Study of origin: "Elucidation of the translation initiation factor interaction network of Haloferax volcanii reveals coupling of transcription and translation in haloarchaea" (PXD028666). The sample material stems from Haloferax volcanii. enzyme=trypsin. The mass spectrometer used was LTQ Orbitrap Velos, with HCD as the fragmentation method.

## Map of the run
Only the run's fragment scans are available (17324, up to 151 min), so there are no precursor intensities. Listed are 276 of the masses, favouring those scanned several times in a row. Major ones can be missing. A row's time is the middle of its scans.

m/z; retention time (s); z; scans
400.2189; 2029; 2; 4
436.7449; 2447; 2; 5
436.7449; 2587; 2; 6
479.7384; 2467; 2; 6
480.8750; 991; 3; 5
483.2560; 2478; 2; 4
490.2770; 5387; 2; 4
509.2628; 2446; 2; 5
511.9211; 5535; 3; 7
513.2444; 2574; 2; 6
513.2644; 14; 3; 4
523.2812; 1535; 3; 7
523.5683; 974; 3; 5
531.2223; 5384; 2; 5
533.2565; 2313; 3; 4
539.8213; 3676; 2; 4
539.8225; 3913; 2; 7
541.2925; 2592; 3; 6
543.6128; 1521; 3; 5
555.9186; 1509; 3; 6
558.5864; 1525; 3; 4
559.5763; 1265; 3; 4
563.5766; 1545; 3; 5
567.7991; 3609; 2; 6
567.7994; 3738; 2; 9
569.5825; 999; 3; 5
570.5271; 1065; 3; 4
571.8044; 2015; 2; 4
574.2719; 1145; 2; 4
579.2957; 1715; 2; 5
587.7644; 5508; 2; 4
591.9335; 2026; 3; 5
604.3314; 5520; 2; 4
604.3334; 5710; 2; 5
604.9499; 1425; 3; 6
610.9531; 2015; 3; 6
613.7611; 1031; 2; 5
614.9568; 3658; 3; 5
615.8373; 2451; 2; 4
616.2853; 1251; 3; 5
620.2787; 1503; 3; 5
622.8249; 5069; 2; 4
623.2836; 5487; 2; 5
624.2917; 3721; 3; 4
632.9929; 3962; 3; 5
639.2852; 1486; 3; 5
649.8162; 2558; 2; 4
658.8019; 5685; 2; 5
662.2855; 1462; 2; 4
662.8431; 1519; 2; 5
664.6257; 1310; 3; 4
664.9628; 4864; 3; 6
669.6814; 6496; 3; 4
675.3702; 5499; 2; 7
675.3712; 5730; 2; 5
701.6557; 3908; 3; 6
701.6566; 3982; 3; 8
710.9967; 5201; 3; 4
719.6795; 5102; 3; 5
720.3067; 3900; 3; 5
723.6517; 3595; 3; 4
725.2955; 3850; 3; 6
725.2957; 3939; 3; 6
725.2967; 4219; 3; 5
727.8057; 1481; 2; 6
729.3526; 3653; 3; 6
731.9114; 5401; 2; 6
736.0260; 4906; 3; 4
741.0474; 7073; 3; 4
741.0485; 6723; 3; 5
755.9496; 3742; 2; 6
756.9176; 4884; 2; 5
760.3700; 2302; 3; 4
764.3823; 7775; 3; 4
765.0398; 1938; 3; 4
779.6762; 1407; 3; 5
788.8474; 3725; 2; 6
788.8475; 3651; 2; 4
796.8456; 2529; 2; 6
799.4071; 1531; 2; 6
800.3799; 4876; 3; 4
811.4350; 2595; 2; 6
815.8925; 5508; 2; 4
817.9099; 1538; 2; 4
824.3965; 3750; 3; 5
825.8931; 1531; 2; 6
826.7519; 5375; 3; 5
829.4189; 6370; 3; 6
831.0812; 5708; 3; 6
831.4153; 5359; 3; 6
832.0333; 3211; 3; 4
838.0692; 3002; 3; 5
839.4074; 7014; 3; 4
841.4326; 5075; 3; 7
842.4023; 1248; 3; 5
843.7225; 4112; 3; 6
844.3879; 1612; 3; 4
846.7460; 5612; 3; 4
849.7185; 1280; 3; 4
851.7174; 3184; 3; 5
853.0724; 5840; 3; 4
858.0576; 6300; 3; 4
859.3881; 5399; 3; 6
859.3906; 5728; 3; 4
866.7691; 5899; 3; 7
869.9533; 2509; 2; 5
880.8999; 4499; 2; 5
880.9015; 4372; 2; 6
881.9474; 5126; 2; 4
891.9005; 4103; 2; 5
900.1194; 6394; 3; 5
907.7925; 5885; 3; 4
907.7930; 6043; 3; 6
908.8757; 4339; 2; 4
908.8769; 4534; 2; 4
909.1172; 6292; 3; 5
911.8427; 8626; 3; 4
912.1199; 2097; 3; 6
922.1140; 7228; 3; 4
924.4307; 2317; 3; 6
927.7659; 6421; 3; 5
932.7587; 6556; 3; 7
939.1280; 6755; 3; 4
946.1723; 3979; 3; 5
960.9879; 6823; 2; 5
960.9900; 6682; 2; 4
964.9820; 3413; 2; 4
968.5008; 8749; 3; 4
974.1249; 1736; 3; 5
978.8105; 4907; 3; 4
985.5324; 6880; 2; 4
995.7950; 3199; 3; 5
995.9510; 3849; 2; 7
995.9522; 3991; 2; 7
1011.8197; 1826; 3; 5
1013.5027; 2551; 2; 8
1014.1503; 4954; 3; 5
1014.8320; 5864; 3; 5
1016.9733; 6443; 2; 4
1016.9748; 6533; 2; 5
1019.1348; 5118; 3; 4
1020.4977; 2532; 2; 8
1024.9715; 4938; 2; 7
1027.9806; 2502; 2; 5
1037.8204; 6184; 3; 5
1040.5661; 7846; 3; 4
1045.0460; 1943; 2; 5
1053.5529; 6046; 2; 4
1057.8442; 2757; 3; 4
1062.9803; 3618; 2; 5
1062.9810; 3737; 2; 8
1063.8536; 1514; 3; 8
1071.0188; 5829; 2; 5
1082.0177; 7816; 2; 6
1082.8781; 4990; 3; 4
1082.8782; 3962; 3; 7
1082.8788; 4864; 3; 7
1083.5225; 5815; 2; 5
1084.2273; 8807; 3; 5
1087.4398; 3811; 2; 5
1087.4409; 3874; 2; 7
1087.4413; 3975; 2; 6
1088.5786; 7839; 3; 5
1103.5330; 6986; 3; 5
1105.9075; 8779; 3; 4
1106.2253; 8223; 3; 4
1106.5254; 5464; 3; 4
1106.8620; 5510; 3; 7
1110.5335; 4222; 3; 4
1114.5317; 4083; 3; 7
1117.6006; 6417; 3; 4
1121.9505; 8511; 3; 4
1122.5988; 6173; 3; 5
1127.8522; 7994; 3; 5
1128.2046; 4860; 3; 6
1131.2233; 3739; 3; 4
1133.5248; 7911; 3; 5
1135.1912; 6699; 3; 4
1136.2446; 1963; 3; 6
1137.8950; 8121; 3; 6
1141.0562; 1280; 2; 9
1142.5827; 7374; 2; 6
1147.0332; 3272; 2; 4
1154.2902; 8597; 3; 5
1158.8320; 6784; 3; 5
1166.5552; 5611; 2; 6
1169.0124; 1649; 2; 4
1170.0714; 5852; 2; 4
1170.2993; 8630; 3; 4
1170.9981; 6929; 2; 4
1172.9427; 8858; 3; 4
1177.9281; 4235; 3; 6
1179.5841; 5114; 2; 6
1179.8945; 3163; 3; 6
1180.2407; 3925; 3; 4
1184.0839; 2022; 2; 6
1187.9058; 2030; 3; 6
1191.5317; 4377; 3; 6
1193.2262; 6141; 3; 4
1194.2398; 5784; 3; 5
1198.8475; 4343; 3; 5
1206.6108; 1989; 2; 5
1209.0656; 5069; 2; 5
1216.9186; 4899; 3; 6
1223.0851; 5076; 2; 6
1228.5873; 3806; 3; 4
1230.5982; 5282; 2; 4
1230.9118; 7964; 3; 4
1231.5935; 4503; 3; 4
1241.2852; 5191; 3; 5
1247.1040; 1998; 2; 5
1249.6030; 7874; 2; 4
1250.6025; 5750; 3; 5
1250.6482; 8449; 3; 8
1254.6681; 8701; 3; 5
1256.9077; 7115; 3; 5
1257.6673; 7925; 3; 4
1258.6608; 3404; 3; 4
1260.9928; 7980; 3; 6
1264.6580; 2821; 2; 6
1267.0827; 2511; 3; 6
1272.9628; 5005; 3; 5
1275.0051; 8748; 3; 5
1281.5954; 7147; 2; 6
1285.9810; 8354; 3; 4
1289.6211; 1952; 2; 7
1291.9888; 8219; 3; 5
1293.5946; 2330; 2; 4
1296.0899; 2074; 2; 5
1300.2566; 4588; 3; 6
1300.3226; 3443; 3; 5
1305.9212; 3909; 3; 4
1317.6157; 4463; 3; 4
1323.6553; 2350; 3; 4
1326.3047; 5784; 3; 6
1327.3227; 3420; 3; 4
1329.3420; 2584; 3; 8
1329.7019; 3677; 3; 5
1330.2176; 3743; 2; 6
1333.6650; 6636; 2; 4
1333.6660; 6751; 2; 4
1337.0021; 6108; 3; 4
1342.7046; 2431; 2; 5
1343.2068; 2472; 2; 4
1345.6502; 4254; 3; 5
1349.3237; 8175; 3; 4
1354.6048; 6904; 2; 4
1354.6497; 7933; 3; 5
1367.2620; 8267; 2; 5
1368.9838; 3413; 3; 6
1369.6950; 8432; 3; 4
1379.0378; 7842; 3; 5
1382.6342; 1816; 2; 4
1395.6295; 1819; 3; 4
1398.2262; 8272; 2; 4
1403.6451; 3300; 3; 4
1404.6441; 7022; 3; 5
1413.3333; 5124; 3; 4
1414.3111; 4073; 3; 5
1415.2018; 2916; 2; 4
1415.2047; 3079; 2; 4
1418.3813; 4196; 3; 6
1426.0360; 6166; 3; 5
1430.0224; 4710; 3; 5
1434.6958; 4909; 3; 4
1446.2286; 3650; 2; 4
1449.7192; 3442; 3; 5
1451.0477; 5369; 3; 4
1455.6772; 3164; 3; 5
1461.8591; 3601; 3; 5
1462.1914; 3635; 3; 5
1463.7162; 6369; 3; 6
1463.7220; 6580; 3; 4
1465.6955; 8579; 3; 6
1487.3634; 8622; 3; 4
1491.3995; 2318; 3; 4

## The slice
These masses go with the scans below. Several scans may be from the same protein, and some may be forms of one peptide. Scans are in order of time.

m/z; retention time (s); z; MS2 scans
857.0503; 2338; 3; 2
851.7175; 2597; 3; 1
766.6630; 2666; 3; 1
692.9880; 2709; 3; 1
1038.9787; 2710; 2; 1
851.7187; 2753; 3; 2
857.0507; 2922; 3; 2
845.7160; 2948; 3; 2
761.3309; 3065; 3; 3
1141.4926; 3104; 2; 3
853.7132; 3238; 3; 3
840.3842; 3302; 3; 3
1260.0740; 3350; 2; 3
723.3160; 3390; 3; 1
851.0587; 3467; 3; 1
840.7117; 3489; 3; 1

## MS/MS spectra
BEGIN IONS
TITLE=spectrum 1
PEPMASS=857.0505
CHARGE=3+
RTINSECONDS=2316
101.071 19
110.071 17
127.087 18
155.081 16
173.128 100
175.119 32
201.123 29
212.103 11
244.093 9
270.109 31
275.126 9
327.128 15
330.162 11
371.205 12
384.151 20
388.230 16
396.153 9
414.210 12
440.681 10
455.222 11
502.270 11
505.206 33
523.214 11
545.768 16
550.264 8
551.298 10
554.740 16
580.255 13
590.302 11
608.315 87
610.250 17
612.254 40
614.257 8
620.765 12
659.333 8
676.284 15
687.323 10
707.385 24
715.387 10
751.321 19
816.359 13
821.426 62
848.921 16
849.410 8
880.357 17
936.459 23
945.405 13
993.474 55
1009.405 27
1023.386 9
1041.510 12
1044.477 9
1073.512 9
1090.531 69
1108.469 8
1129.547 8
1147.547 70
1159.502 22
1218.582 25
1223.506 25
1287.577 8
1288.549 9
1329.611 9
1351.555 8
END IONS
Identified fragments: nothing assigned
Peptide: unidentified

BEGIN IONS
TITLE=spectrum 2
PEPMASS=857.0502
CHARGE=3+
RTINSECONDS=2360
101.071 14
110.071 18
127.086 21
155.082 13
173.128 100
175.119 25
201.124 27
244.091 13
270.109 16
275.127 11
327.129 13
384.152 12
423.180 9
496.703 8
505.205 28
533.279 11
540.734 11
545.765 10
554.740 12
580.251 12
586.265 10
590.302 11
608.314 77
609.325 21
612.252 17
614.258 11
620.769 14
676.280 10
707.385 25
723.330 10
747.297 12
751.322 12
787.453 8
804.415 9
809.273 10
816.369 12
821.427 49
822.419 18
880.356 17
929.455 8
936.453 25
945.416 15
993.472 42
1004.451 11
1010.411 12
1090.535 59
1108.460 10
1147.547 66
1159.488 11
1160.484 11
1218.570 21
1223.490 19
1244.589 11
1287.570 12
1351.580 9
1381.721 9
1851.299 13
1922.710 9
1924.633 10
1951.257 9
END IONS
Identified fragments: nothing assigned
Peptide: not identified

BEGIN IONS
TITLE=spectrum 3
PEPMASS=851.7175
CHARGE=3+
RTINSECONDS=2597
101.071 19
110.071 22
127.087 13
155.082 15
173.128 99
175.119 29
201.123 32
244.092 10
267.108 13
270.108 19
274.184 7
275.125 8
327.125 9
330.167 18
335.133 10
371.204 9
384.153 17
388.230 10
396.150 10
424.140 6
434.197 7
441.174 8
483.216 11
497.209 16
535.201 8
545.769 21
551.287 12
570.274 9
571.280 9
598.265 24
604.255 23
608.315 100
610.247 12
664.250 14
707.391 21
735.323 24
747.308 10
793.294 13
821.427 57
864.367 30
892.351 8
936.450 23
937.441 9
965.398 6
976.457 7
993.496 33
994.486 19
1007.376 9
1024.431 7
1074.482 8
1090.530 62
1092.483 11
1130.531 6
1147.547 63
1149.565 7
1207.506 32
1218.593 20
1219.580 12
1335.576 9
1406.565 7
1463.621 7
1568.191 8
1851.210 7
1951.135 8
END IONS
Identified fragments: nothing assigned
Peptide: unidentified

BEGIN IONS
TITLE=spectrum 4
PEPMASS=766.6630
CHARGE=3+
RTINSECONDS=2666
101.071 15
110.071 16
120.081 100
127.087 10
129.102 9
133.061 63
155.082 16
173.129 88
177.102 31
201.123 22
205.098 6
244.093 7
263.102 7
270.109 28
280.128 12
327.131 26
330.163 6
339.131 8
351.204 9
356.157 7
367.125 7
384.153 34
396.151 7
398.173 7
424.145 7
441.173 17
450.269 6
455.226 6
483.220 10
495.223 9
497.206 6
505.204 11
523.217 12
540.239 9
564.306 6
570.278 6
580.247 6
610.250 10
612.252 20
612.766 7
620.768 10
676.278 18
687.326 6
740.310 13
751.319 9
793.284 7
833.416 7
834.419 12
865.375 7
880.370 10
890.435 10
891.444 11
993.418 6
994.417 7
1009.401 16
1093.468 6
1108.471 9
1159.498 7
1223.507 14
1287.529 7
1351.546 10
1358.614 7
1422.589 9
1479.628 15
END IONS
Identified fragments:
| m/z | ion |
|---|---|
| 133.06 | y1 |
| 280.13 | y2 |
| 201.12 | b2 |
| 330.16 | b3 |
| 751.32 | b6 |
| 880.37 | b7 |
| 1009.40 | b8 |
| 505.20 | b8^2 |
| 1108.47 | b9 |
| 1223.51 | b10 |
| 612.25 | b10^2 |
| 1351.55 | b11 |
| 676.28 | b11^2 |
| 1422.59 | b12 |
| 1479.63 | b13 |
| 740.31 | b13^2 |
| 263.10 | y2-17 |
| 1159.50 | b10-64 |
| 173.13 | a2 |
| 127.09 | int. GP-28 |
| 155.08 | int. GP |
| 177.10 | int. GF-28 |
| 205.10 | int. GF |
| 244.09 | int. DQ |
| 270.11 | int. PGD |
| 327.13 | int. GPGD |
| 384.15 | int. PGDN |
| 396.15 | int. HEE |
| 483.22 | int. PGDNV |
| 495.22 | int. HEEV |
| 540.24 | int. PGDNVG |
| 101.07 | immonium Q |
| 110.07 | immonium H |
| 120.08 | immonium F |
Peptide: TVEM[+15.9949]HHEEVDQAGPGDNVGFN
ID confidence: probable
Also possible: TVEMHH[+15.9949]EEVDQAGPGDNVGFN (outside chance)
The peaks do not settle the modification site.
Protein: Elongation factor 1-alpha (tuf, A0A6C0USX6)

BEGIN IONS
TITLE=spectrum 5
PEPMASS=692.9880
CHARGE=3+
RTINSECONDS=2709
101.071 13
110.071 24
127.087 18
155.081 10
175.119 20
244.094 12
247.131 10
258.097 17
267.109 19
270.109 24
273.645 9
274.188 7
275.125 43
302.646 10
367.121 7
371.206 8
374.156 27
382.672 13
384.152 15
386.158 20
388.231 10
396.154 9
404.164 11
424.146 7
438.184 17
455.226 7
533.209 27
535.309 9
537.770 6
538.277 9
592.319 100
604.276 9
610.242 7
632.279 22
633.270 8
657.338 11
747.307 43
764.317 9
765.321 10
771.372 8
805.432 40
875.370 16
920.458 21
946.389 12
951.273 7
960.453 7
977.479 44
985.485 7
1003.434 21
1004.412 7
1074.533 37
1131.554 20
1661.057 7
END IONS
Identified fragments:
| m/z | ion |
|---|---|
| 175.12 | y1 |
| 274.19 | y2 |
| 388.23 | y3 |
| 592.32 | y5 |
| 805.43 | y7 |
| 920.46 | y8 |
| 977.48 | y9 |
| 1074.53 | y10 |
| 537.77 | y10^2 |
| 1131.55 | y11 |
| 275.13 | b2 |
| 404.16 | b3 |
| 533.21 | b4 |
| 267.11 | b4^2 |
| 632.28 | b5 |
| 747.31 | b6 |
| 374.16 | b6^2 |
| 875.37 | b7 |
| 438.18 | b7^2 |
| 371.21 | y3-17 |
| 960.45 | y9-17 |
| 386.16 | b3-18 |
| 247.13 | a2 |
| 127.09 | int. GP-28 |
| 155.08 | int. GP |
| 244.09 | int. DQ |
| 270.11 | int. PGD |
| 384.15 | int. PGDN |
| 396.15 | int. HEE |
| 101.07 | immonium Q |
| 110.07 | immonium H |
Peptide: HHEEVDQAGPGDNVGFNVR
ID confidence: secure
Also possible: none
Protein: Elongation factor 1-alpha (tuf, A0A6C0USX6)

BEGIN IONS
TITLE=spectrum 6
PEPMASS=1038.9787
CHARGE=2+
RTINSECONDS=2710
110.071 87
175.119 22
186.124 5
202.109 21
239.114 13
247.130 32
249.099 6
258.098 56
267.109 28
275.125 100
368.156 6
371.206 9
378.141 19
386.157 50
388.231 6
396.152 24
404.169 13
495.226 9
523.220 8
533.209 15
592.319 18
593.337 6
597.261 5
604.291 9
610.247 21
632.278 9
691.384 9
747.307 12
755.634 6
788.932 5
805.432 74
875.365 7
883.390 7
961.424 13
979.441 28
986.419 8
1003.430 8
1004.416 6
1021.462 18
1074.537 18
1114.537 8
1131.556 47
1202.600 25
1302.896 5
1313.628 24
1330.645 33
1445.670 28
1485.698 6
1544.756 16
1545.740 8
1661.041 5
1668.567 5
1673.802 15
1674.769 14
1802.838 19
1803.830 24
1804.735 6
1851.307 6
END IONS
The same neutral mass as scan 5, in a different charge state and at about the same time. Shared peaks include scan 5's b6, b7, y1, y3, y5, y7, y10 and y11.
Identified fragments:
| m/z | ion |
|---|---|
| 175.12 | y1 |
| 388.23 | y3 |
| 592.32 | y5 |
| 691.38 | y6 |
| 805.43 | y7 |
| 1074.54 | y10 |
| 1131.56 | y11 |
| 1202.60 | y12 |
| 1330.65 | y13 |
| 1445.67 | y14 |
| 1544.76 | y15 |
| 1673.80 | y16 |
| 1802.84 | y17 |
| 275.13 | b2 |
| 404.17 | b3 |
| 533.21 | b4 |
| 632.28 | b5 |
| 747.31 | b6 |
| 875.37 | b7 |
| 1003.43 | b9 |
| 371.21 | y3-17 |
| 1114.54 | y11-17 |
| 1313.63 | y13-17 |
| 386.16 | b3-18 |
| 247.13 | a2 |
| 239.11 | int. HE-28 |
| 249.10 | int. HE-18 |
| 267.11 | int. HE |
| 378.14 | int. HEE-18 |
| 396.15 | int. HEE |
| 110.07 | immonium H |
| 1803.83 | y17 isotope |
Peptide: HHEEVDQAGPGDNVGFNVR
ID confidence: secure
Also possible: none
Protein: Elongation factor 1-alpha (tuf, A0A6C0USX6)

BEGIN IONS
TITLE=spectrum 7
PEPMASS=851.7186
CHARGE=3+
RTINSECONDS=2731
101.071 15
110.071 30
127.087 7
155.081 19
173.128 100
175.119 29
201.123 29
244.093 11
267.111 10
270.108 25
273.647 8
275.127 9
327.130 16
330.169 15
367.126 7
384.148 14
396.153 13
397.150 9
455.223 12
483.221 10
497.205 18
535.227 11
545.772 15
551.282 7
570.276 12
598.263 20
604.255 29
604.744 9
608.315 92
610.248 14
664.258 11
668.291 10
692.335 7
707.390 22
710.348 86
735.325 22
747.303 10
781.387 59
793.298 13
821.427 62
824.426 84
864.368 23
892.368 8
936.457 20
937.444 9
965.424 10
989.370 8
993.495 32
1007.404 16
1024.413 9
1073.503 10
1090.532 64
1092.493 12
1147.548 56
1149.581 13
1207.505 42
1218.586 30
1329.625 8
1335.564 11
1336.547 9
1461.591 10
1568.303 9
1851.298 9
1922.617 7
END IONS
Identified fragments: nothing assigned
Peptide: unknown

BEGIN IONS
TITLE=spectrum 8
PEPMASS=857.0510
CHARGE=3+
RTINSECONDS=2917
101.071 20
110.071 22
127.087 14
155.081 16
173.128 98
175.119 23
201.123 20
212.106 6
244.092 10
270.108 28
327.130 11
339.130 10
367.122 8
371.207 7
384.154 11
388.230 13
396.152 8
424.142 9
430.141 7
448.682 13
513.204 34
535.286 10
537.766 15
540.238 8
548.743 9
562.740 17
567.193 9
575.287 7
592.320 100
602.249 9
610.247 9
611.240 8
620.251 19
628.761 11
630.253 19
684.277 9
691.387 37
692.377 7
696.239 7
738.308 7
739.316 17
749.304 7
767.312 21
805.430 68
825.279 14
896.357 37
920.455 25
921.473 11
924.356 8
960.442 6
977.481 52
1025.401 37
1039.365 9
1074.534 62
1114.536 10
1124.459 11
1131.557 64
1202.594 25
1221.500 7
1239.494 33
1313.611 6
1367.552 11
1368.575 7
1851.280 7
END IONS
Relative to scan 6, the neutral mass is about 492.19 Da heavier. Shared peaks include that scan's y1, y3, y5, y6, y7, y10, y11 and y12. Moved by the same mass: that scan's b2 to 767.31 (b6 here), b3 to 896.36 (b7 here), b4 to 1025.40 (b8 here), b5 to 1124.46 (b9 here), b6 to 1239.49 (b10 here).
Identified fragments:
| m/z | ion |
|---|---|
| 175.12 | y1 |
| 388.23 | y3 |
| 592.32 | y5 |
| 691.39 | y6 |
| 805.43 | y7 |
| 920.46 | y8 |
| 977.48 | y9 |
| 1074.53 | y10 |
| 537.77 | y10^2 |
| 1131.56 | y11 |
| 1202.59 | y12 |
| 201.12 | b2 |
| 630.25 | b5 |
| 767.31 | b6 |
| 896.36 | b7 |
| 448.68 | b7^2 |
| 1025.40 | b8 |
| 513.20 | b8^2 |
| 1124.46 | b9 |
| 562.74 | b9^2 |
| 1239.49 | b10 |
| 620.25 | b10^2 |
| 1367.55 | b11 |
| 684.28 | b11^2 |
| 371.21 | y3-17 |
| 575.29 | y5-17 |
| 960.44 | y9-17 |
| 1114.54 | y11-17 |
| 1313.61 | y13-17 |
| 749.30 | b6-18 |
| 611.24 | b10-18^2 |
| 173.13 | a2 |
| 739.32 | a6 |
| 127.09 | int. GP-28 |
| 155.08 | int. GP |
| 244.09 | int. DQ |
| 270.11 | int. PGD |
| 327.13 | int. GPGD |
| 384.15 | int. PGDN |
| 396.15 | int. HEE |
| 430.14 | int. EM[+31.9898]H |
| 540.24 | int. PGDNVG |
| 101.07 | immonium Q |
| 110.07 | immonium H |
Peptide: TVEM[+31.9898]HHEEVDQAGPGDNVGFNVR
ID confidence: probable
Also possible: none
Protein: Elongation factor 1-alpha (tuf, A0A6C0USX6)

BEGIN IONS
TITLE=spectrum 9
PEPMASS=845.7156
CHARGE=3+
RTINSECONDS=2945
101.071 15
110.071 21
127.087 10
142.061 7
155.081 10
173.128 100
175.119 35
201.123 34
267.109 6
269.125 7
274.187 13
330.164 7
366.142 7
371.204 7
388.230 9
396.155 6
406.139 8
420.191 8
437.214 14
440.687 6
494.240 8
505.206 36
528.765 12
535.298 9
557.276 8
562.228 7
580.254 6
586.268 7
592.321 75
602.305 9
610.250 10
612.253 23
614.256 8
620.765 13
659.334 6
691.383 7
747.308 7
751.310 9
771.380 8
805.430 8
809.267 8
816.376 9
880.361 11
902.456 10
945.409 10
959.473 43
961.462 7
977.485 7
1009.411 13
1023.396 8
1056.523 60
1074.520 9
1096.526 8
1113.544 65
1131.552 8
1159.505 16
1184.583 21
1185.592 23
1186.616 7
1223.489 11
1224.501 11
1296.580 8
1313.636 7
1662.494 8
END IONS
Identified fragments: nothing assigned
Peptide: no reliable match

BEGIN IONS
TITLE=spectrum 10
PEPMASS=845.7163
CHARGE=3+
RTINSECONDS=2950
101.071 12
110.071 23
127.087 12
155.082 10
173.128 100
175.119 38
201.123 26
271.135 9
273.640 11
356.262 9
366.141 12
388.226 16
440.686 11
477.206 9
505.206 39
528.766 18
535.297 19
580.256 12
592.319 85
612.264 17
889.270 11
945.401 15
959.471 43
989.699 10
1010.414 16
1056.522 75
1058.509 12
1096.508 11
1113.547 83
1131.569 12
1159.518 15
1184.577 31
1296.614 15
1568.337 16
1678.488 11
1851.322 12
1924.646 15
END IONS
Compared with scan 4, this peptide measures about 237.16 Da heavier. Recurring here: scan 4's b2, b8^2 and b10^2.
Identified fragments:
| m/z | ion |
|---|---|
| 175.12 | y1 |
| 388.23 | y3 |
| 535.30 | y4 |
| 592.32 | y5 |
| 959.47 | y9 |
| 1056.52 | y10 |
| 528.77 | y10^2 |
| 1113.55 | y11 |
| 1184.58 | y12 |
| 201.12 | b2 |
| 477.21 | b4 |
| 440.69 | b7^2 |
| 505.21 | b8^2 |
| 612.26 | b10^2 |
| 1096.51 | y11-17 |
| 945.40 | b8-64 |
| 173.13 | a2 |
| 127.09 | int. GP-28 |
| 155.08 | int. GP |
| 366.14 | int. PGD[-18.0106]N |
| 101.07 | immonium Q |
| 110.07 | immonium H |
Peptide: TVEM[+15.9949]HHEEVDQAGPGD[-18.0106]NVGFNVR
ID confidence: favoured
Also possible: none
Protein: Elongation factor 1-alpha (tuf, A0A6C0USX6), if the peptide is right

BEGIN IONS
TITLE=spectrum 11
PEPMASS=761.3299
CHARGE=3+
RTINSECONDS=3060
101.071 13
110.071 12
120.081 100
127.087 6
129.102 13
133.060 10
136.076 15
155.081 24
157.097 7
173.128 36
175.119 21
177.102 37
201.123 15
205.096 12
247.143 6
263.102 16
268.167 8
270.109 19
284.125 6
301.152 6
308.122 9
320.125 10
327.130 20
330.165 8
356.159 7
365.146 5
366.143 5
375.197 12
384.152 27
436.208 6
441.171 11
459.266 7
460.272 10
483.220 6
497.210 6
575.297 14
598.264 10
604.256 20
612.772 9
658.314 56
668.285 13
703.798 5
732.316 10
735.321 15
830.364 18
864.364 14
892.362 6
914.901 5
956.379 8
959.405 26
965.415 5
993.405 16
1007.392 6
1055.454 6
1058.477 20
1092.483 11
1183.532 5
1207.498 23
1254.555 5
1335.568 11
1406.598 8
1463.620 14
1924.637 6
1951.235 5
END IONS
Against scan 4, the neutral mass is about 16.00 Da lighter. Recurring here: that scan's b2, b3 and y1. Moved by the same mass, divided by the ion's charge: scan 4's b6 to 735.32, b7 to 864.36, b8 to 993.41, b8^2 to 497.21, b9 to 1092.48.
Identified fragments:
| m/z | ion |
|---|---|
| 133.06 | y1 |
| 201.12 | b2 |
| 330.17 | b3 |
| 598.26 | b5 |
| 735.32 | b6 |
| 864.36 | b7 |
| 993.41 | b8 |
| 497.21 | b8^2 |
| 1092.48 | b9 |
| 1207.50 | b10 |
| 604.26 | b10^2 |
| 1335.57 | b11 |
| 668.29 | b11^2 |
| 1406.60 | b12 |
| 703.80 | b12^2 |
| 1463.62 | b13 |
| 732.32 | b13^2 |
| 263.10 | y2-17 |
| 320.13 | y3-17 |
| 173.13 | a2 |
| 965.42 | a8 |
| 127.09 | int. GP-28 |
| 129.10 | int. VG-28 |
| 155.08 | int. GP |
| 157.10 | int. VG |
| 177.10 | int. GF-28 |
| 205.10 | int. GF |
| 270.11 | int. PGD |
| 327.13 | int. GPGD |
| 384.15 | int. PGDN |
| 483.22 | int. PGDNV |
| 101.07 | immonium Q |
| 110.07 | immonium H |
| 120.08 | immonium F |
Peptide: TVEMHHEEVDQAGPGDNVGFN
ID confidence: secure
Also possible: none
Protein: Elongation factor 1-alpha (tuf, A0A6C0USX6)

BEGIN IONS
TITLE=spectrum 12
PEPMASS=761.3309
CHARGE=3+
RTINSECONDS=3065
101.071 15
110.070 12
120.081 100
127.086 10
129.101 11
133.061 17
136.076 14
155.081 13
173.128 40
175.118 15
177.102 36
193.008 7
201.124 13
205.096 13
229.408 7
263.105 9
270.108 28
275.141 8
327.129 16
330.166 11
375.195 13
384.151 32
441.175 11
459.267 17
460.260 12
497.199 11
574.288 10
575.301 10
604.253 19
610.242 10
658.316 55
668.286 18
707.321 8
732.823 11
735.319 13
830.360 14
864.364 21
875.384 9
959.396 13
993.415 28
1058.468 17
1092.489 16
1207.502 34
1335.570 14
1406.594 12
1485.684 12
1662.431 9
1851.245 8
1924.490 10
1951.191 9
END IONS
The same precursor as scan 11 and at about the same time. Recurring here: that scan's b8^2, b9, b10, b10^2, b11, b11^2, b12 and y1.
Identified fragments:
| m/z | ion |
|---|---|
| 133.06 | y1 |
| 201.12 | b2 |
| 330.17 | b3 |
| 735.32 | b6 |
| 864.36 | b7 |
| 993.42 | b8 |
| 497.20 | b8^2 |
| 1092.49 | b9 |
| 1207.50 | b10 |
| 604.25 | b10^2 |
| 1335.57 | b11 |
| 668.29 | b11^2 |
| 1406.59 | b12 |
| 263.11 | y2-17 |
| 1058.47 | y11-17 |
| 173.13 | a2 |
| 127.09 | int. GP-28 |
| 155.08 | int. GP |
| 177.10 | int. GF-28 |
| 205.10 | int. GF |
| 270.11 | int. PGD |
| 327.13 | int. GPGD |
| 384.15 | int. PGDN |
| 101.07 | immonium Q |
| 110.07 | immonium H |
| 120.08 | immonium F |
Peptide: TVEMHHEEVDQAGPGDNVGFN
ID confidence: secure
Also possible: none
Protein: Elongation factor 1-alpha (tuf, A0A6C0USX6)

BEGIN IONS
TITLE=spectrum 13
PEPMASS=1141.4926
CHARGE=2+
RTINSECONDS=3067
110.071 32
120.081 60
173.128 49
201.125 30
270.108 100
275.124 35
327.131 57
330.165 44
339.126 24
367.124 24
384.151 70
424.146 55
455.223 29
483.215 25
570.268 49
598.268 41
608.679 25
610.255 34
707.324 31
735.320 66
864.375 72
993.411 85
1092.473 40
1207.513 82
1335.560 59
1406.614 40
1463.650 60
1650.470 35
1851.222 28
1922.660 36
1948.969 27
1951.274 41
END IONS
Same neutral mass as scan 12, in a different charge state and at about the same time. Shared peaks include that scan's b3, b6, b7, b8, b9, b10, b11 and b12.
Identified fragments:
| m/z | ion |
|---|---|
| 201.13 | b2 |
| 330.17 | b3 |
| 598.27 | b5 |
| 735.32 | b6 |
| 864.38 | b7 |
| 993.41 | b8 |
| 1092.47 | b9 |
| 1207.51 | b10 |
| 1335.56 | b11 |
| 1406.61 | b12 |
| 1463.65 | b13 |
| 173.13 | a2 |
| 270.11 | int. PGD |
| 275.12 | int. HH |
| 327.13 | int. GPGD |
| 384.15 | int. PGDN |
| 110.07 | immonium H |
| 120.08 | immonium F |
Peptide: TVEMHHEEVDQAGPGDNVGFN
ID confidence: secure
Also possible: none
Protein: Elongation factor 1-alpha (tuf, A0A6C0USX6)

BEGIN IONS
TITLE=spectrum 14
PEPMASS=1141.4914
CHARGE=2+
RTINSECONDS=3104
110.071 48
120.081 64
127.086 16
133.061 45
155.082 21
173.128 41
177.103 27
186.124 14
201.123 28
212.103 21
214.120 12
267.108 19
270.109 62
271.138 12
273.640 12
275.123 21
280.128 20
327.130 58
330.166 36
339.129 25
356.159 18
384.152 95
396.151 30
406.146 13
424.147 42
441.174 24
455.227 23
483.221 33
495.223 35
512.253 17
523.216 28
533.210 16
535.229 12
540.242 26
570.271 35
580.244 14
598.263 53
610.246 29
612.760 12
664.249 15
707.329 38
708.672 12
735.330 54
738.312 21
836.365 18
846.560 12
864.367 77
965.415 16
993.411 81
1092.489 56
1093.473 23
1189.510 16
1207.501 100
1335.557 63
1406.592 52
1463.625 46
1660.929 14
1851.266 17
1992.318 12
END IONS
Same neutral mass as scan 11, at another charge. Recurring here: that scan's b7, b8, b9, b10, b11, b12, b13 and y1.
Identified fragments:
| m/z | ion |
|---|---|
| 133.06 | y1 |
| 280.13 | y2 |
| 201.12 | b2 |
| 330.17 | b3 |
| 598.26 | b5 |
| 735.33 | b6 |
| 864.37 | b7 |
| 993.41 | b8 |
| 1092.49 | b9 |
| 1207.50 | b10 |
| 1335.56 | b11 |
| 1406.59 | b12 |
| 1463.63 | b13 |
| 1189.51 | b10-18 |
| 173.13 | a2 |
| 570.27 | a5 |
| 707.33 | a6 |
| 965.42 | a8 |
| 127.09 | int. GP-28 |
| 155.08 | int. GP |
| 186.12 | int. NV-28 |
| 212.10 | int. GPG |
| 214.12 | int. NV |
| 267.11 | int. HE |
| 270.11 | int. PGD |
| 271.14 | int. NVG |
| 275.12 | int. HH |
| 327.13 | int. GPGD |
| 384.15 | int. PGDN |
| 396.15 | int. HEE |
| 483.22 | int. PGDNV |
| 495.22 | int. HEEV |
| 533.21 | int. HHEE |
| 540.24 | int. PGDNVG |
| 110.07 | immonium H |
| 120.08 | immonium F |
Peptide: TVEMHHEEVDQAGPGDNVGFN
ID confidence: secure
Also possible: none
Protein: Elongation factor 1-alpha (tuf, A0A6C0USX6)

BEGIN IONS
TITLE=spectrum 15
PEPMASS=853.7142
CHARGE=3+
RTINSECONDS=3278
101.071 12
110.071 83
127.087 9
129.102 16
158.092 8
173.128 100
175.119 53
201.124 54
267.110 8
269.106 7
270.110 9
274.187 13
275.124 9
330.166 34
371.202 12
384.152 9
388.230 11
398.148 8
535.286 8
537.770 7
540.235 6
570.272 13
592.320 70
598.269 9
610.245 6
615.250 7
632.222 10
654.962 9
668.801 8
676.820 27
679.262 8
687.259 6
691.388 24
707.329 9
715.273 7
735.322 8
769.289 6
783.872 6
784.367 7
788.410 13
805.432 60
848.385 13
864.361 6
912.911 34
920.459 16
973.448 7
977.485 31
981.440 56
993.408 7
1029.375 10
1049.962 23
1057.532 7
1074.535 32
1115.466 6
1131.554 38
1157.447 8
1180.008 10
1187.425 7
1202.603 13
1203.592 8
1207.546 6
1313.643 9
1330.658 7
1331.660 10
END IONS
Compared with scan 8, the neutral mass is about 10.01 Da lighter. The peaks in common include scan 8's y6, y7, y8, y9, y10, y10^2, y11 and y12. Shifted by that mass, divided by the ion's charge: scan 8's b10^2 to 615.25.
Identified fragments:
| m/z | ion |
|---|---|
| 175.12 | y1 |
| 274.19 | y2 |
| 388.23 | y3 |
| 592.32 | y5 |
| 691.39 | y6 |
| 805.43 | y7 |
| 920.46 | y8 |
| 977.49 | y9 |
| 1074.54 | y10 |
| 537.77 | y10^2 |
| 1131.55 | y11 |
| 1202.60 | y12 |
| 1330.66 | y13 |
| 783.87 | y15^2 |
| 848.39 | y16^2 |
| 912.91 | y17^2 |
| 981.44 | y18^2 |
| 1049.96 | y19^2 |
| 1180.01 | y21^2 |
| 201.12 | b2 |
| 330.17 | b3 |
| 598.27 | b5 |
| 735.32 | b6 |
| 864.36 | b7 |
| 993.41 | b8 |
| 615.25 | b10^2 |
| 158.09 | y1-17 |
| 371.20 | y3-17 |
| 788.41 | y7-17 |
| 173.13 | a2 |
| 570.27 | a5 |
| 707.33 | a6 |
| 267.11 | int. HE |
| 269.11 | int. MH |
| 270.11 | int. PGD |
| 275.12 | int. HH |
| 384.15 | int. PGDN |
| 398.15 | int. EMH |
| 101.07 | immonium Q |
| 110.07 | immonium H |
| 1331.66 | y13 isotope |
Peptide: TVEMHHEEVDQAGPGDNVGFNVR and a sodium ion in place of a proton (+21.982 Da), position not fixed by the fragments
ID confidence: probable
Also possible: none
Protein: Elongation factor 1-alpha (tuf, A0A6C0USX6)

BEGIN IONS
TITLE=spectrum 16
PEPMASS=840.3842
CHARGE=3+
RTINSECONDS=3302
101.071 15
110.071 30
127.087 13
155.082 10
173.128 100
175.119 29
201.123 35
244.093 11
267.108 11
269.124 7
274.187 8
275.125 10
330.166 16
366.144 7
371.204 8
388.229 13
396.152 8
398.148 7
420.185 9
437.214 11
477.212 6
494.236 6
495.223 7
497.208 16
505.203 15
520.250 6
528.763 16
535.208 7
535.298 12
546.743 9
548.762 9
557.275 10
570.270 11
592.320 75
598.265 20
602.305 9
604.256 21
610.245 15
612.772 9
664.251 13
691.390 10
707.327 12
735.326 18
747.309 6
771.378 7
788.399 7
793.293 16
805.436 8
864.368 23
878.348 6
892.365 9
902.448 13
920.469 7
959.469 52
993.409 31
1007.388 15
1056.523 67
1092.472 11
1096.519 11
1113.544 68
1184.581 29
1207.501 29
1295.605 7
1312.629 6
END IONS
Relative to scan 15, the neutral mass is about 39.99 Da lighter. The peaks in common include scan 15's b7, b8, y1, y2, y3, y5, y6 and y7.
Identified fragments:
| m/z | ion |
|---|---|
| 175.12 | y1 |
| 274.19 | y2 |
| 388.23 | y3 |
| 535.30 | y4 |
| 592.32 | y5 |
| 691.39 | y6 |
| 805.44 | y7 |
| 902.45 | y8 |
| 959.47 | y9 |
| 1056.52 | y10 |
| 528.76 | y10^2 |
| 1113.54 | y11 |
| 557.28 | y11^2 |
| 1184.58 | y12 |
| 1312.63 | y13 |
| 201.12 | b2 |
| 330.17 | b3 |
| 598.27 | b5 |
| 735.33 | b6 |
| 864.37 | b7 |
| 993.41 | b8 |
| 497.21 | b8^2 |
| 1092.47 | b9 |
| 546.74 | b9^2 |
| 1207.50 | b10 |
| 604.26 | b10^2 |
| 371.20 | y3-17 |
| 788.40 | y7-17 |
| 520.25 | y10-17^2 |
| 1096.52 | y11-17 |
| 548.76 | y11-17^2 |
| 1295.61 | y13-17 |
| 173.13 | a2 |
| 570.27 | a5 |
| 707.33 | a6 |
| 127.09 | int. GP-28 |
| 155.08 | int. GP |
| 244.09 | int. DQ |
| 267.11 | int. HE |
| 275.13 | int. HH |
| 396.15 | int. HEE |
| 398.15 | int. EMH |
| 495.22 | int. HEEV |
| 535.21 | int. EMHH |
| 101.07 | immonium Q |
| 110.07 | immonium H |
Peptide: TVEMHHEEVDQAGPGD[-18.0106]NVGFNVR
ID confidence: probable
Also possible: none
Protein: Elongation factor 1-alpha (tuf, A0A6C0USX6)

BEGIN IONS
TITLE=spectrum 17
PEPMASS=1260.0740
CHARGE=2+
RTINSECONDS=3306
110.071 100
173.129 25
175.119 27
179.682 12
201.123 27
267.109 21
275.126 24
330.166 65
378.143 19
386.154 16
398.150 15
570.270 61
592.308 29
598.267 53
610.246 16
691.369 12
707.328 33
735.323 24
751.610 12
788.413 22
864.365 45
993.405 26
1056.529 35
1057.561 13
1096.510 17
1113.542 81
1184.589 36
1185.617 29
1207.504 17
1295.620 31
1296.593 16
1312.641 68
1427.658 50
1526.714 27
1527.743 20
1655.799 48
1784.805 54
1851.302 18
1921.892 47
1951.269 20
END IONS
Same neutral mass as scan 16, in a different charge state and at about the same time. Recurring here: scan 16's b7, b8, b10, y1, y10, y11, y12 and y13.
Identified fragments:
| m/z | ion |
|---|---|
| 175.12 | y1 |
| 1056.53 | y10 |
| 1113.54 | y11 |
| 1184.59 | y12 |
| 1312.64 | y13 |
| 1427.66 | y14 |
| 1526.71 | y15 |
| 1655.80 | y16 |
| 1784.81 | y17 |
| 1921.89 | y18 |
| 201.12 | b2 |
| 330.17 | b3 |
| 598.27 | b5 |
| 735.32 | b6 |
| 864.37 | b7 |
| 993.41 | b8 |
| 1207.50 | b10 |
| 788.41 | y7-17 |
| 1096.51 | y11-17 |
| 1295.62 | y13-17 |
| 173.13 | a2 |
| 570.27 | a5 |
| 707.33 | a6 |
| 267.11 | int. HE |
| 275.13 | int. HH |
| 398.15 | int. EMH |
| 110.07 | immonium H |
Peptide: TVEMHHEEVDQAGPGD[-18.0106]NVGFNVR
ID confidence: favoured
Also possible: none
Protein: Elongation factor 1-alpha (tuf, A0A6C0USX6), if the peptide is right

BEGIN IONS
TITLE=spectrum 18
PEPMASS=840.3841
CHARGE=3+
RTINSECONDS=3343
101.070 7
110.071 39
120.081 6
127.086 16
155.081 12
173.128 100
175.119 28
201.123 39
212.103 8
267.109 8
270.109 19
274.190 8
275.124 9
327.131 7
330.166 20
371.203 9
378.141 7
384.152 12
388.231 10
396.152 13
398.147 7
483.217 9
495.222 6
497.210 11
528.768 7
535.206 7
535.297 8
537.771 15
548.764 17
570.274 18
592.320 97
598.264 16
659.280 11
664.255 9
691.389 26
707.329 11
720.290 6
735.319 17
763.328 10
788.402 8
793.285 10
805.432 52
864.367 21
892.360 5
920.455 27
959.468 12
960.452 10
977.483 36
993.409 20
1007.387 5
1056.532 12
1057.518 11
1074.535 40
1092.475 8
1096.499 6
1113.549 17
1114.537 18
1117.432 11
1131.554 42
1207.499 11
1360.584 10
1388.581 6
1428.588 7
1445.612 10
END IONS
Same precursor as scan 16. A modification may sit on another residue here, which would move the fragments between the two sites. Recurring here: that scan's b9, y1, y2, y3, y4, y5, y6 and y7.
Identified fragments:
| m/z | ion |
|---|---|
| 175.12 | y1 |
| 274.19 | y2 |
| 388.23 | y3 |
| 535.30 | y4 |
| 592.32 | y5 |
| 691.39 | y6 |
| 805.43 | y7 |
| 920.46 | y8 |
| 977.48 | y9 |
| 1074.54 | y10 |
| 537.77 | y10^2 |
| 1131.55 | y11 |
| 201.12 | b2 |
| 330.17 | b3 |
| 598.26 | b5 |
| 735.32 | b6 |
| 864.37 | b7 |
| 993.41 | b8 |
| 497.21 | b8^2 |
| 1092.48 | b9 |
| 659.28 | b11^2 |
| 1388.58 | b12 |
| 1445.61 | b13 |
| 371.20 | y3-17 |
| 788.40 | y7-17 |
| 959.47 | y9-18 |
| 960.45 | y9-17 |
| 1056.53 | y10-18 |
| 528.77 | y10-18^2 |
| 1113.55 | y11-18 |
| 1114.54 | y11-17 |
| 1428.59 | b13-17 |
| 763.33 | b14-17^2 |
| 173.13 | a2 |
| 570.27 | a5 |
| 707.33 | a6 |
| 127.09 | int. GP-28 |
| 155.08 | int. GP |
| 212.10 | int. GPG |
| 267.11 | int. HE |
| 270.11 | int. PGD |
| 275.12 | int. HH |
| 327.13 | int. GPGD |
| 378.14 | int. HEE-18 |
| 384.15 | int. PGDN |
| 396.15 | int. HEE |
| 398.15 | int. EMH |
| 483.22 | int. PGDNV |
| 495.22 | int. HEEV |
| 535.21 | int. EMHH |
| 101.07 | immonium Q |
| 110.07 | immonium H |
| 120.08 | immonium F |
Peptide: TVEMHHEEVD[-18.0106]QAGPGDNVGFNVR
ID confidence: favoured
Also possible: none
Protein: Elongation factor 1-alpha (tuf, A0A6C0USX6), if the peptide is right

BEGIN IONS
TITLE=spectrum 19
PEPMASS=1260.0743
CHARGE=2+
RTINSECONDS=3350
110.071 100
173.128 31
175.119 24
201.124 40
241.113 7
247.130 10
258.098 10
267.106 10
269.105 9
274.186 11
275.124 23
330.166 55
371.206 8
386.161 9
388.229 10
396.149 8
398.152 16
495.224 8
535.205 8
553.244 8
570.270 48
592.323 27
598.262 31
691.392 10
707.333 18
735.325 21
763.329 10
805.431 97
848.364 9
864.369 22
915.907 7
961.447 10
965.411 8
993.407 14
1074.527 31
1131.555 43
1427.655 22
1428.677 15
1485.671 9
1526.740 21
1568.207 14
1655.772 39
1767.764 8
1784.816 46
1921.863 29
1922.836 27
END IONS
The same neutral mass as scan 16, at another charge. A modification may sit on another residue here, which would move the fragments between the two sites. Shared peaks include that scan's b7, b8, y1, y2, y3, y5, y6 and y7.
Identified fragments:
| m/z | ion |
|---|---|
| 175.12 | y1 |
| 274.19 | y2 |
| 388.23 | y3 |
| 592.32 | y5 |
| 691.39 | y6 |
| 805.43 | y7 |
| 1074.53 | y10 |
| 1131.56 | y11 |
| 1427.66 | y14 |
| 1526.74 | y15 |
| 1655.77 | y16 |
| 1784.82 | y17 |
| 1921.86 | y18 |
| 961.45 | y18^2 |
| 201.12 | b2 |
| 330.17 | b3 |
| 598.26 | b5 |
| 735.33 | b6 |
| 864.37 | b7 |
| 993.41 | b8 |
| 371.21 | y3-17 |
| 1767.76 | y17-17 |
| 763.33 | b14-17^2 |
| 173.13 | a2 |
| 570.27 | a5 |
| 707.33 | a6 |
| 965.41 | a8 |
| 241.11 | int. MH-28 |
| 247.13 | int. HH-28 |
| 269.11 | int. MH |
| 275.12 | int. HH |
| 396.15 | int. HEE |
| 398.15 | int. EMH |
| 535.21 | int. EMHH |
| 110.07 | immonium H |
Peptide: TVEMHHEEVD[-18.0106]QAGPGDNVGFNVR
ID confidence: probable
Also possible: none
Protein: Elongation factor 1-alpha (tuf, A0A6C0USX6)

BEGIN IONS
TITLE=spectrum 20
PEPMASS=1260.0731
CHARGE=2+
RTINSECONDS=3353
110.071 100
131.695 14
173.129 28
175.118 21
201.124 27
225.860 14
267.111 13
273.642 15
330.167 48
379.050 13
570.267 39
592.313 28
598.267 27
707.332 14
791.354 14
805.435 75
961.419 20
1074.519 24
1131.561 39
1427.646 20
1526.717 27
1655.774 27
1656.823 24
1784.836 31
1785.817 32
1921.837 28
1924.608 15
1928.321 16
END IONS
The same neutral mass as scan 16, at another charge. A modification may sit on another residue here, which would move the fragments between the two sites. Recurring here: that scan's b2, b3, b5, y1, y5 and y7.
Identified fragments:
| m/z | ion |
|---|---|
| 175.12 | y1 |
| 592.31 | y5 |
| 805.44 | y7 |
| 1074.52 | y10 |
| 1131.56 | y11 |
| 1427.65 | y14 |
| 1526.72 | y15 |
| 1655.77 | y16 |
| 1784.84 | y17 |
| 201.12 | b2 |
| 330.17 | b3 |
| 598.27 | b5 |
| 791.35 | b15-18^2 |
| 173.13 | a2 |
| 570.27 | a5 |
| 267.11 | int. HE |
| 110.07 | immonium H |
Peptide: TVEMHHEEVD[-18.0106]QAGPGDNVGFNVR
ID confidence: probable
Also possible: none
Protein: Elongation factor 1-alpha (tuf, A0A6C0USX6)

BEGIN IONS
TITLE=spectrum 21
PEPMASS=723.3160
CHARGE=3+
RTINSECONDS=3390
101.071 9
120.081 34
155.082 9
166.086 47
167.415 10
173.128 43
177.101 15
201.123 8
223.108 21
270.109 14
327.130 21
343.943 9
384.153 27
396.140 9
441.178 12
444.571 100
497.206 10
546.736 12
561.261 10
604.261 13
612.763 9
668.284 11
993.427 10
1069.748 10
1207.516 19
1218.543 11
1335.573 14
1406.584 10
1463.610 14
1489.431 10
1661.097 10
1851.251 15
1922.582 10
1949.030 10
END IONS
Compared with scan 11, the neutral mass is about 114.04 Da lighter. Recurring here: that scan's b8, b8^2, b10, b10^2, b11, b11^2, b12 and b13.
Identified fragments:
| m/z | ion |
|---|---|
| 166.09 | y1 |
| 223.11 | y2 |
| 201.12 | b2 |
| 993.43 | b8 |
| 497.21 | b8^2 |
| 546.74 | b9^2 |
| 1207.52 | b10 |
| 604.26 | b10^2 |
| 1335.57 | b11 |
| 668.28 | b11^2 |
| 1406.58 | b12 |
| 1463.61 | b13 |
| 173.13 | a2 |
| 155.08 | int. GP |
| 270.11 | int. PGD |
| 327.13 | int. GPGD |
| 384.15 | int. PGDN |
| 101.07 | immonium Q |
| 120.08 | immonium F |
Peptide: TVEMHHEEVDQAGPGDNVGF
ID confidence: probable
Also possible: none
Protein: Elongation factor 1-alpha (tuf, A0A6C0USX6)

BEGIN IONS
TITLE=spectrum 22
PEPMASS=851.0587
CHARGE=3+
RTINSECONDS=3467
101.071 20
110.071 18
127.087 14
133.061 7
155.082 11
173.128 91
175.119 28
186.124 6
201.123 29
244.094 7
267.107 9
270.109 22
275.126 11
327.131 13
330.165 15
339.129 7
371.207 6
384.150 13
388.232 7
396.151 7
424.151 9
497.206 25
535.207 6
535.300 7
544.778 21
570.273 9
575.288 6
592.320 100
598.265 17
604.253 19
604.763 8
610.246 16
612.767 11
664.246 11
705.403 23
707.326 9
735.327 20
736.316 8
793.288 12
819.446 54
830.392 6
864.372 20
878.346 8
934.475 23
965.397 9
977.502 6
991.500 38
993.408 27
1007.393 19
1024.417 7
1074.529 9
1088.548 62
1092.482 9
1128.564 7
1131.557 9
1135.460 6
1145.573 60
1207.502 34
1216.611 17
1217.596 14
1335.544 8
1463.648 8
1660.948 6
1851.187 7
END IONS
Identified fragments: nothing assigned
Peptide: none found

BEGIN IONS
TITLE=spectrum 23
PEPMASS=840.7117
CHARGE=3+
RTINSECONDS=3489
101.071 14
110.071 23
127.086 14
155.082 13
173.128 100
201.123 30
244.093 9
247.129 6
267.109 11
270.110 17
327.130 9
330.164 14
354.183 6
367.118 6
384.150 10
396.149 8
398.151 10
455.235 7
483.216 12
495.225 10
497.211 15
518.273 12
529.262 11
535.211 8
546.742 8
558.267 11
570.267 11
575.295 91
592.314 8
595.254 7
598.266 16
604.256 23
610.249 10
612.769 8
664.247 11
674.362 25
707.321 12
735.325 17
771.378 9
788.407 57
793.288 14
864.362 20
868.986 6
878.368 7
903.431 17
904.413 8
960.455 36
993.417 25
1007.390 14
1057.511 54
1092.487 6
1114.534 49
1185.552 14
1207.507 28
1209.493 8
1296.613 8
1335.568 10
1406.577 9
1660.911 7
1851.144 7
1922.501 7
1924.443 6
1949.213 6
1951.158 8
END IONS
Compared with scan 19, the neutral mass is about 0.98 Da heavier. Recurring here: that scan's b2, b3, b5, b6, b7 and b8.
Identified fragments:
| m/z | ion |
|---|---|
| 518.27 | y4 |
| 575.30 | y5 |
| 674.36 | y6 |
| 788.41 | y7 |
| 903.43 | y8 |
| 960.46 | y9 |
| 1057.51 | y10 |
| 529.26 | y10^2 |
| 1114.53 | y11 |
| 1185.55 | y12 |
| 201.12 | b2 |
| 330.16 | b3 |
| 598.27 | b5 |
| 735.33 | b6 |
| 864.36 | b7 |
| 993.42 | b8 |
| 497.21 | b8^2 |
| 1092.49 | b9 |
| 546.74 | b9^2 |
| 1207.51 | b10 |
| 604.26 | b10^2 |
| 1335.57 | b11 |
| 354.18 | y3-17 |
| 558.27 | y5-17 |
| 771.38 | y7-17 |
| 1296.61 | y13-17 |
| 595.25 | b10-18^2 |
| 173.13 | a2 |
| 127.09 | int. GP-28 |
| 155.08 | int. GP |
| 244.09 | int. DQ |
| 267.11 | int. HE |
| 270.11 | int. PGD |
| 327.13 | int. GPGD |
| 384.15 | int. PGDN |
| 396.15 | int. HEE |
| 398.15 | int. EMH |
| 535.21 | int. EMHH |
| 101.07 | immonium Q |
| 110.07 | immonium H |
Peptide: TVEMHHEEVDQAGPGDNVGFN[-17.0265]VR
ID confidence: favoured
Also possible: none
Protein: Elongation factor 1-alpha (tuf, A0A6C0USX6), if the peptide is right

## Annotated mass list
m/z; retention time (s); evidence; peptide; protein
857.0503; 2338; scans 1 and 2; unlabelled; -
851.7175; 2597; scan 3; unlabelled; -
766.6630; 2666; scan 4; TVEM[+15.9949]HHEEVDQAGPGDNVGFN (site uncertain); tuf
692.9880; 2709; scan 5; HHEEVDQAGPGDNVGFNVR; tuf
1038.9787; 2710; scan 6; HHEEVDQAGPGDNVGFNVR; tuf
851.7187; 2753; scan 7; unlabelled; -
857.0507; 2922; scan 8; TVEM[+31.9898]HHEEVDQAGPGDNVGFNVR; tuf
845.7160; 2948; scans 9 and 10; TVEM[+15.9949]HHEEVDQAGPGD[-18.0106]NVGFNVR (uncertain); tuf, if the peptide is right
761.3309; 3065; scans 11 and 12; TVEMHHEEVDQAGPGDNVGFN; tuf
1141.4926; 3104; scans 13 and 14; TVEMHHEEVDQAGPGDNVGFN; tuf
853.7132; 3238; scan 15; TVEMHHEEVDQAGPGDNVGFNVR, carrying a sodium ion in place of a proton (+21.982 Da) at an undetermined site; tuf
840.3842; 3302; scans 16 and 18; TVEMHHEEVDQAGPGD[-18.0106]NVGFNVR; tuf
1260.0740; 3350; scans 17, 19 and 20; TVEMHHEEVD[-18.0106]QAGPGDNVGFNVR; tuf
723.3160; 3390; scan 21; TVEMHHEEVDQAGPGDNVGF; tuf
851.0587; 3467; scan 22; unlabelled; -
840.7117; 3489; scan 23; TVEMHHEEVDQAGPGDNVGFN[-17.0265]VR (uncertain); tuf, if the peptide is right

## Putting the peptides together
- Scans 4, 5, 6, 8, 11, 12, 13, 14, 15, 16, 19, 20 and 21: 4 peptides of Elongation factor 1-alpha (tuf, A0A6C0USX6). These scans cover residues 269-291 of its 421 residues. Scans 10, 17, 18 and 23 may belong here too.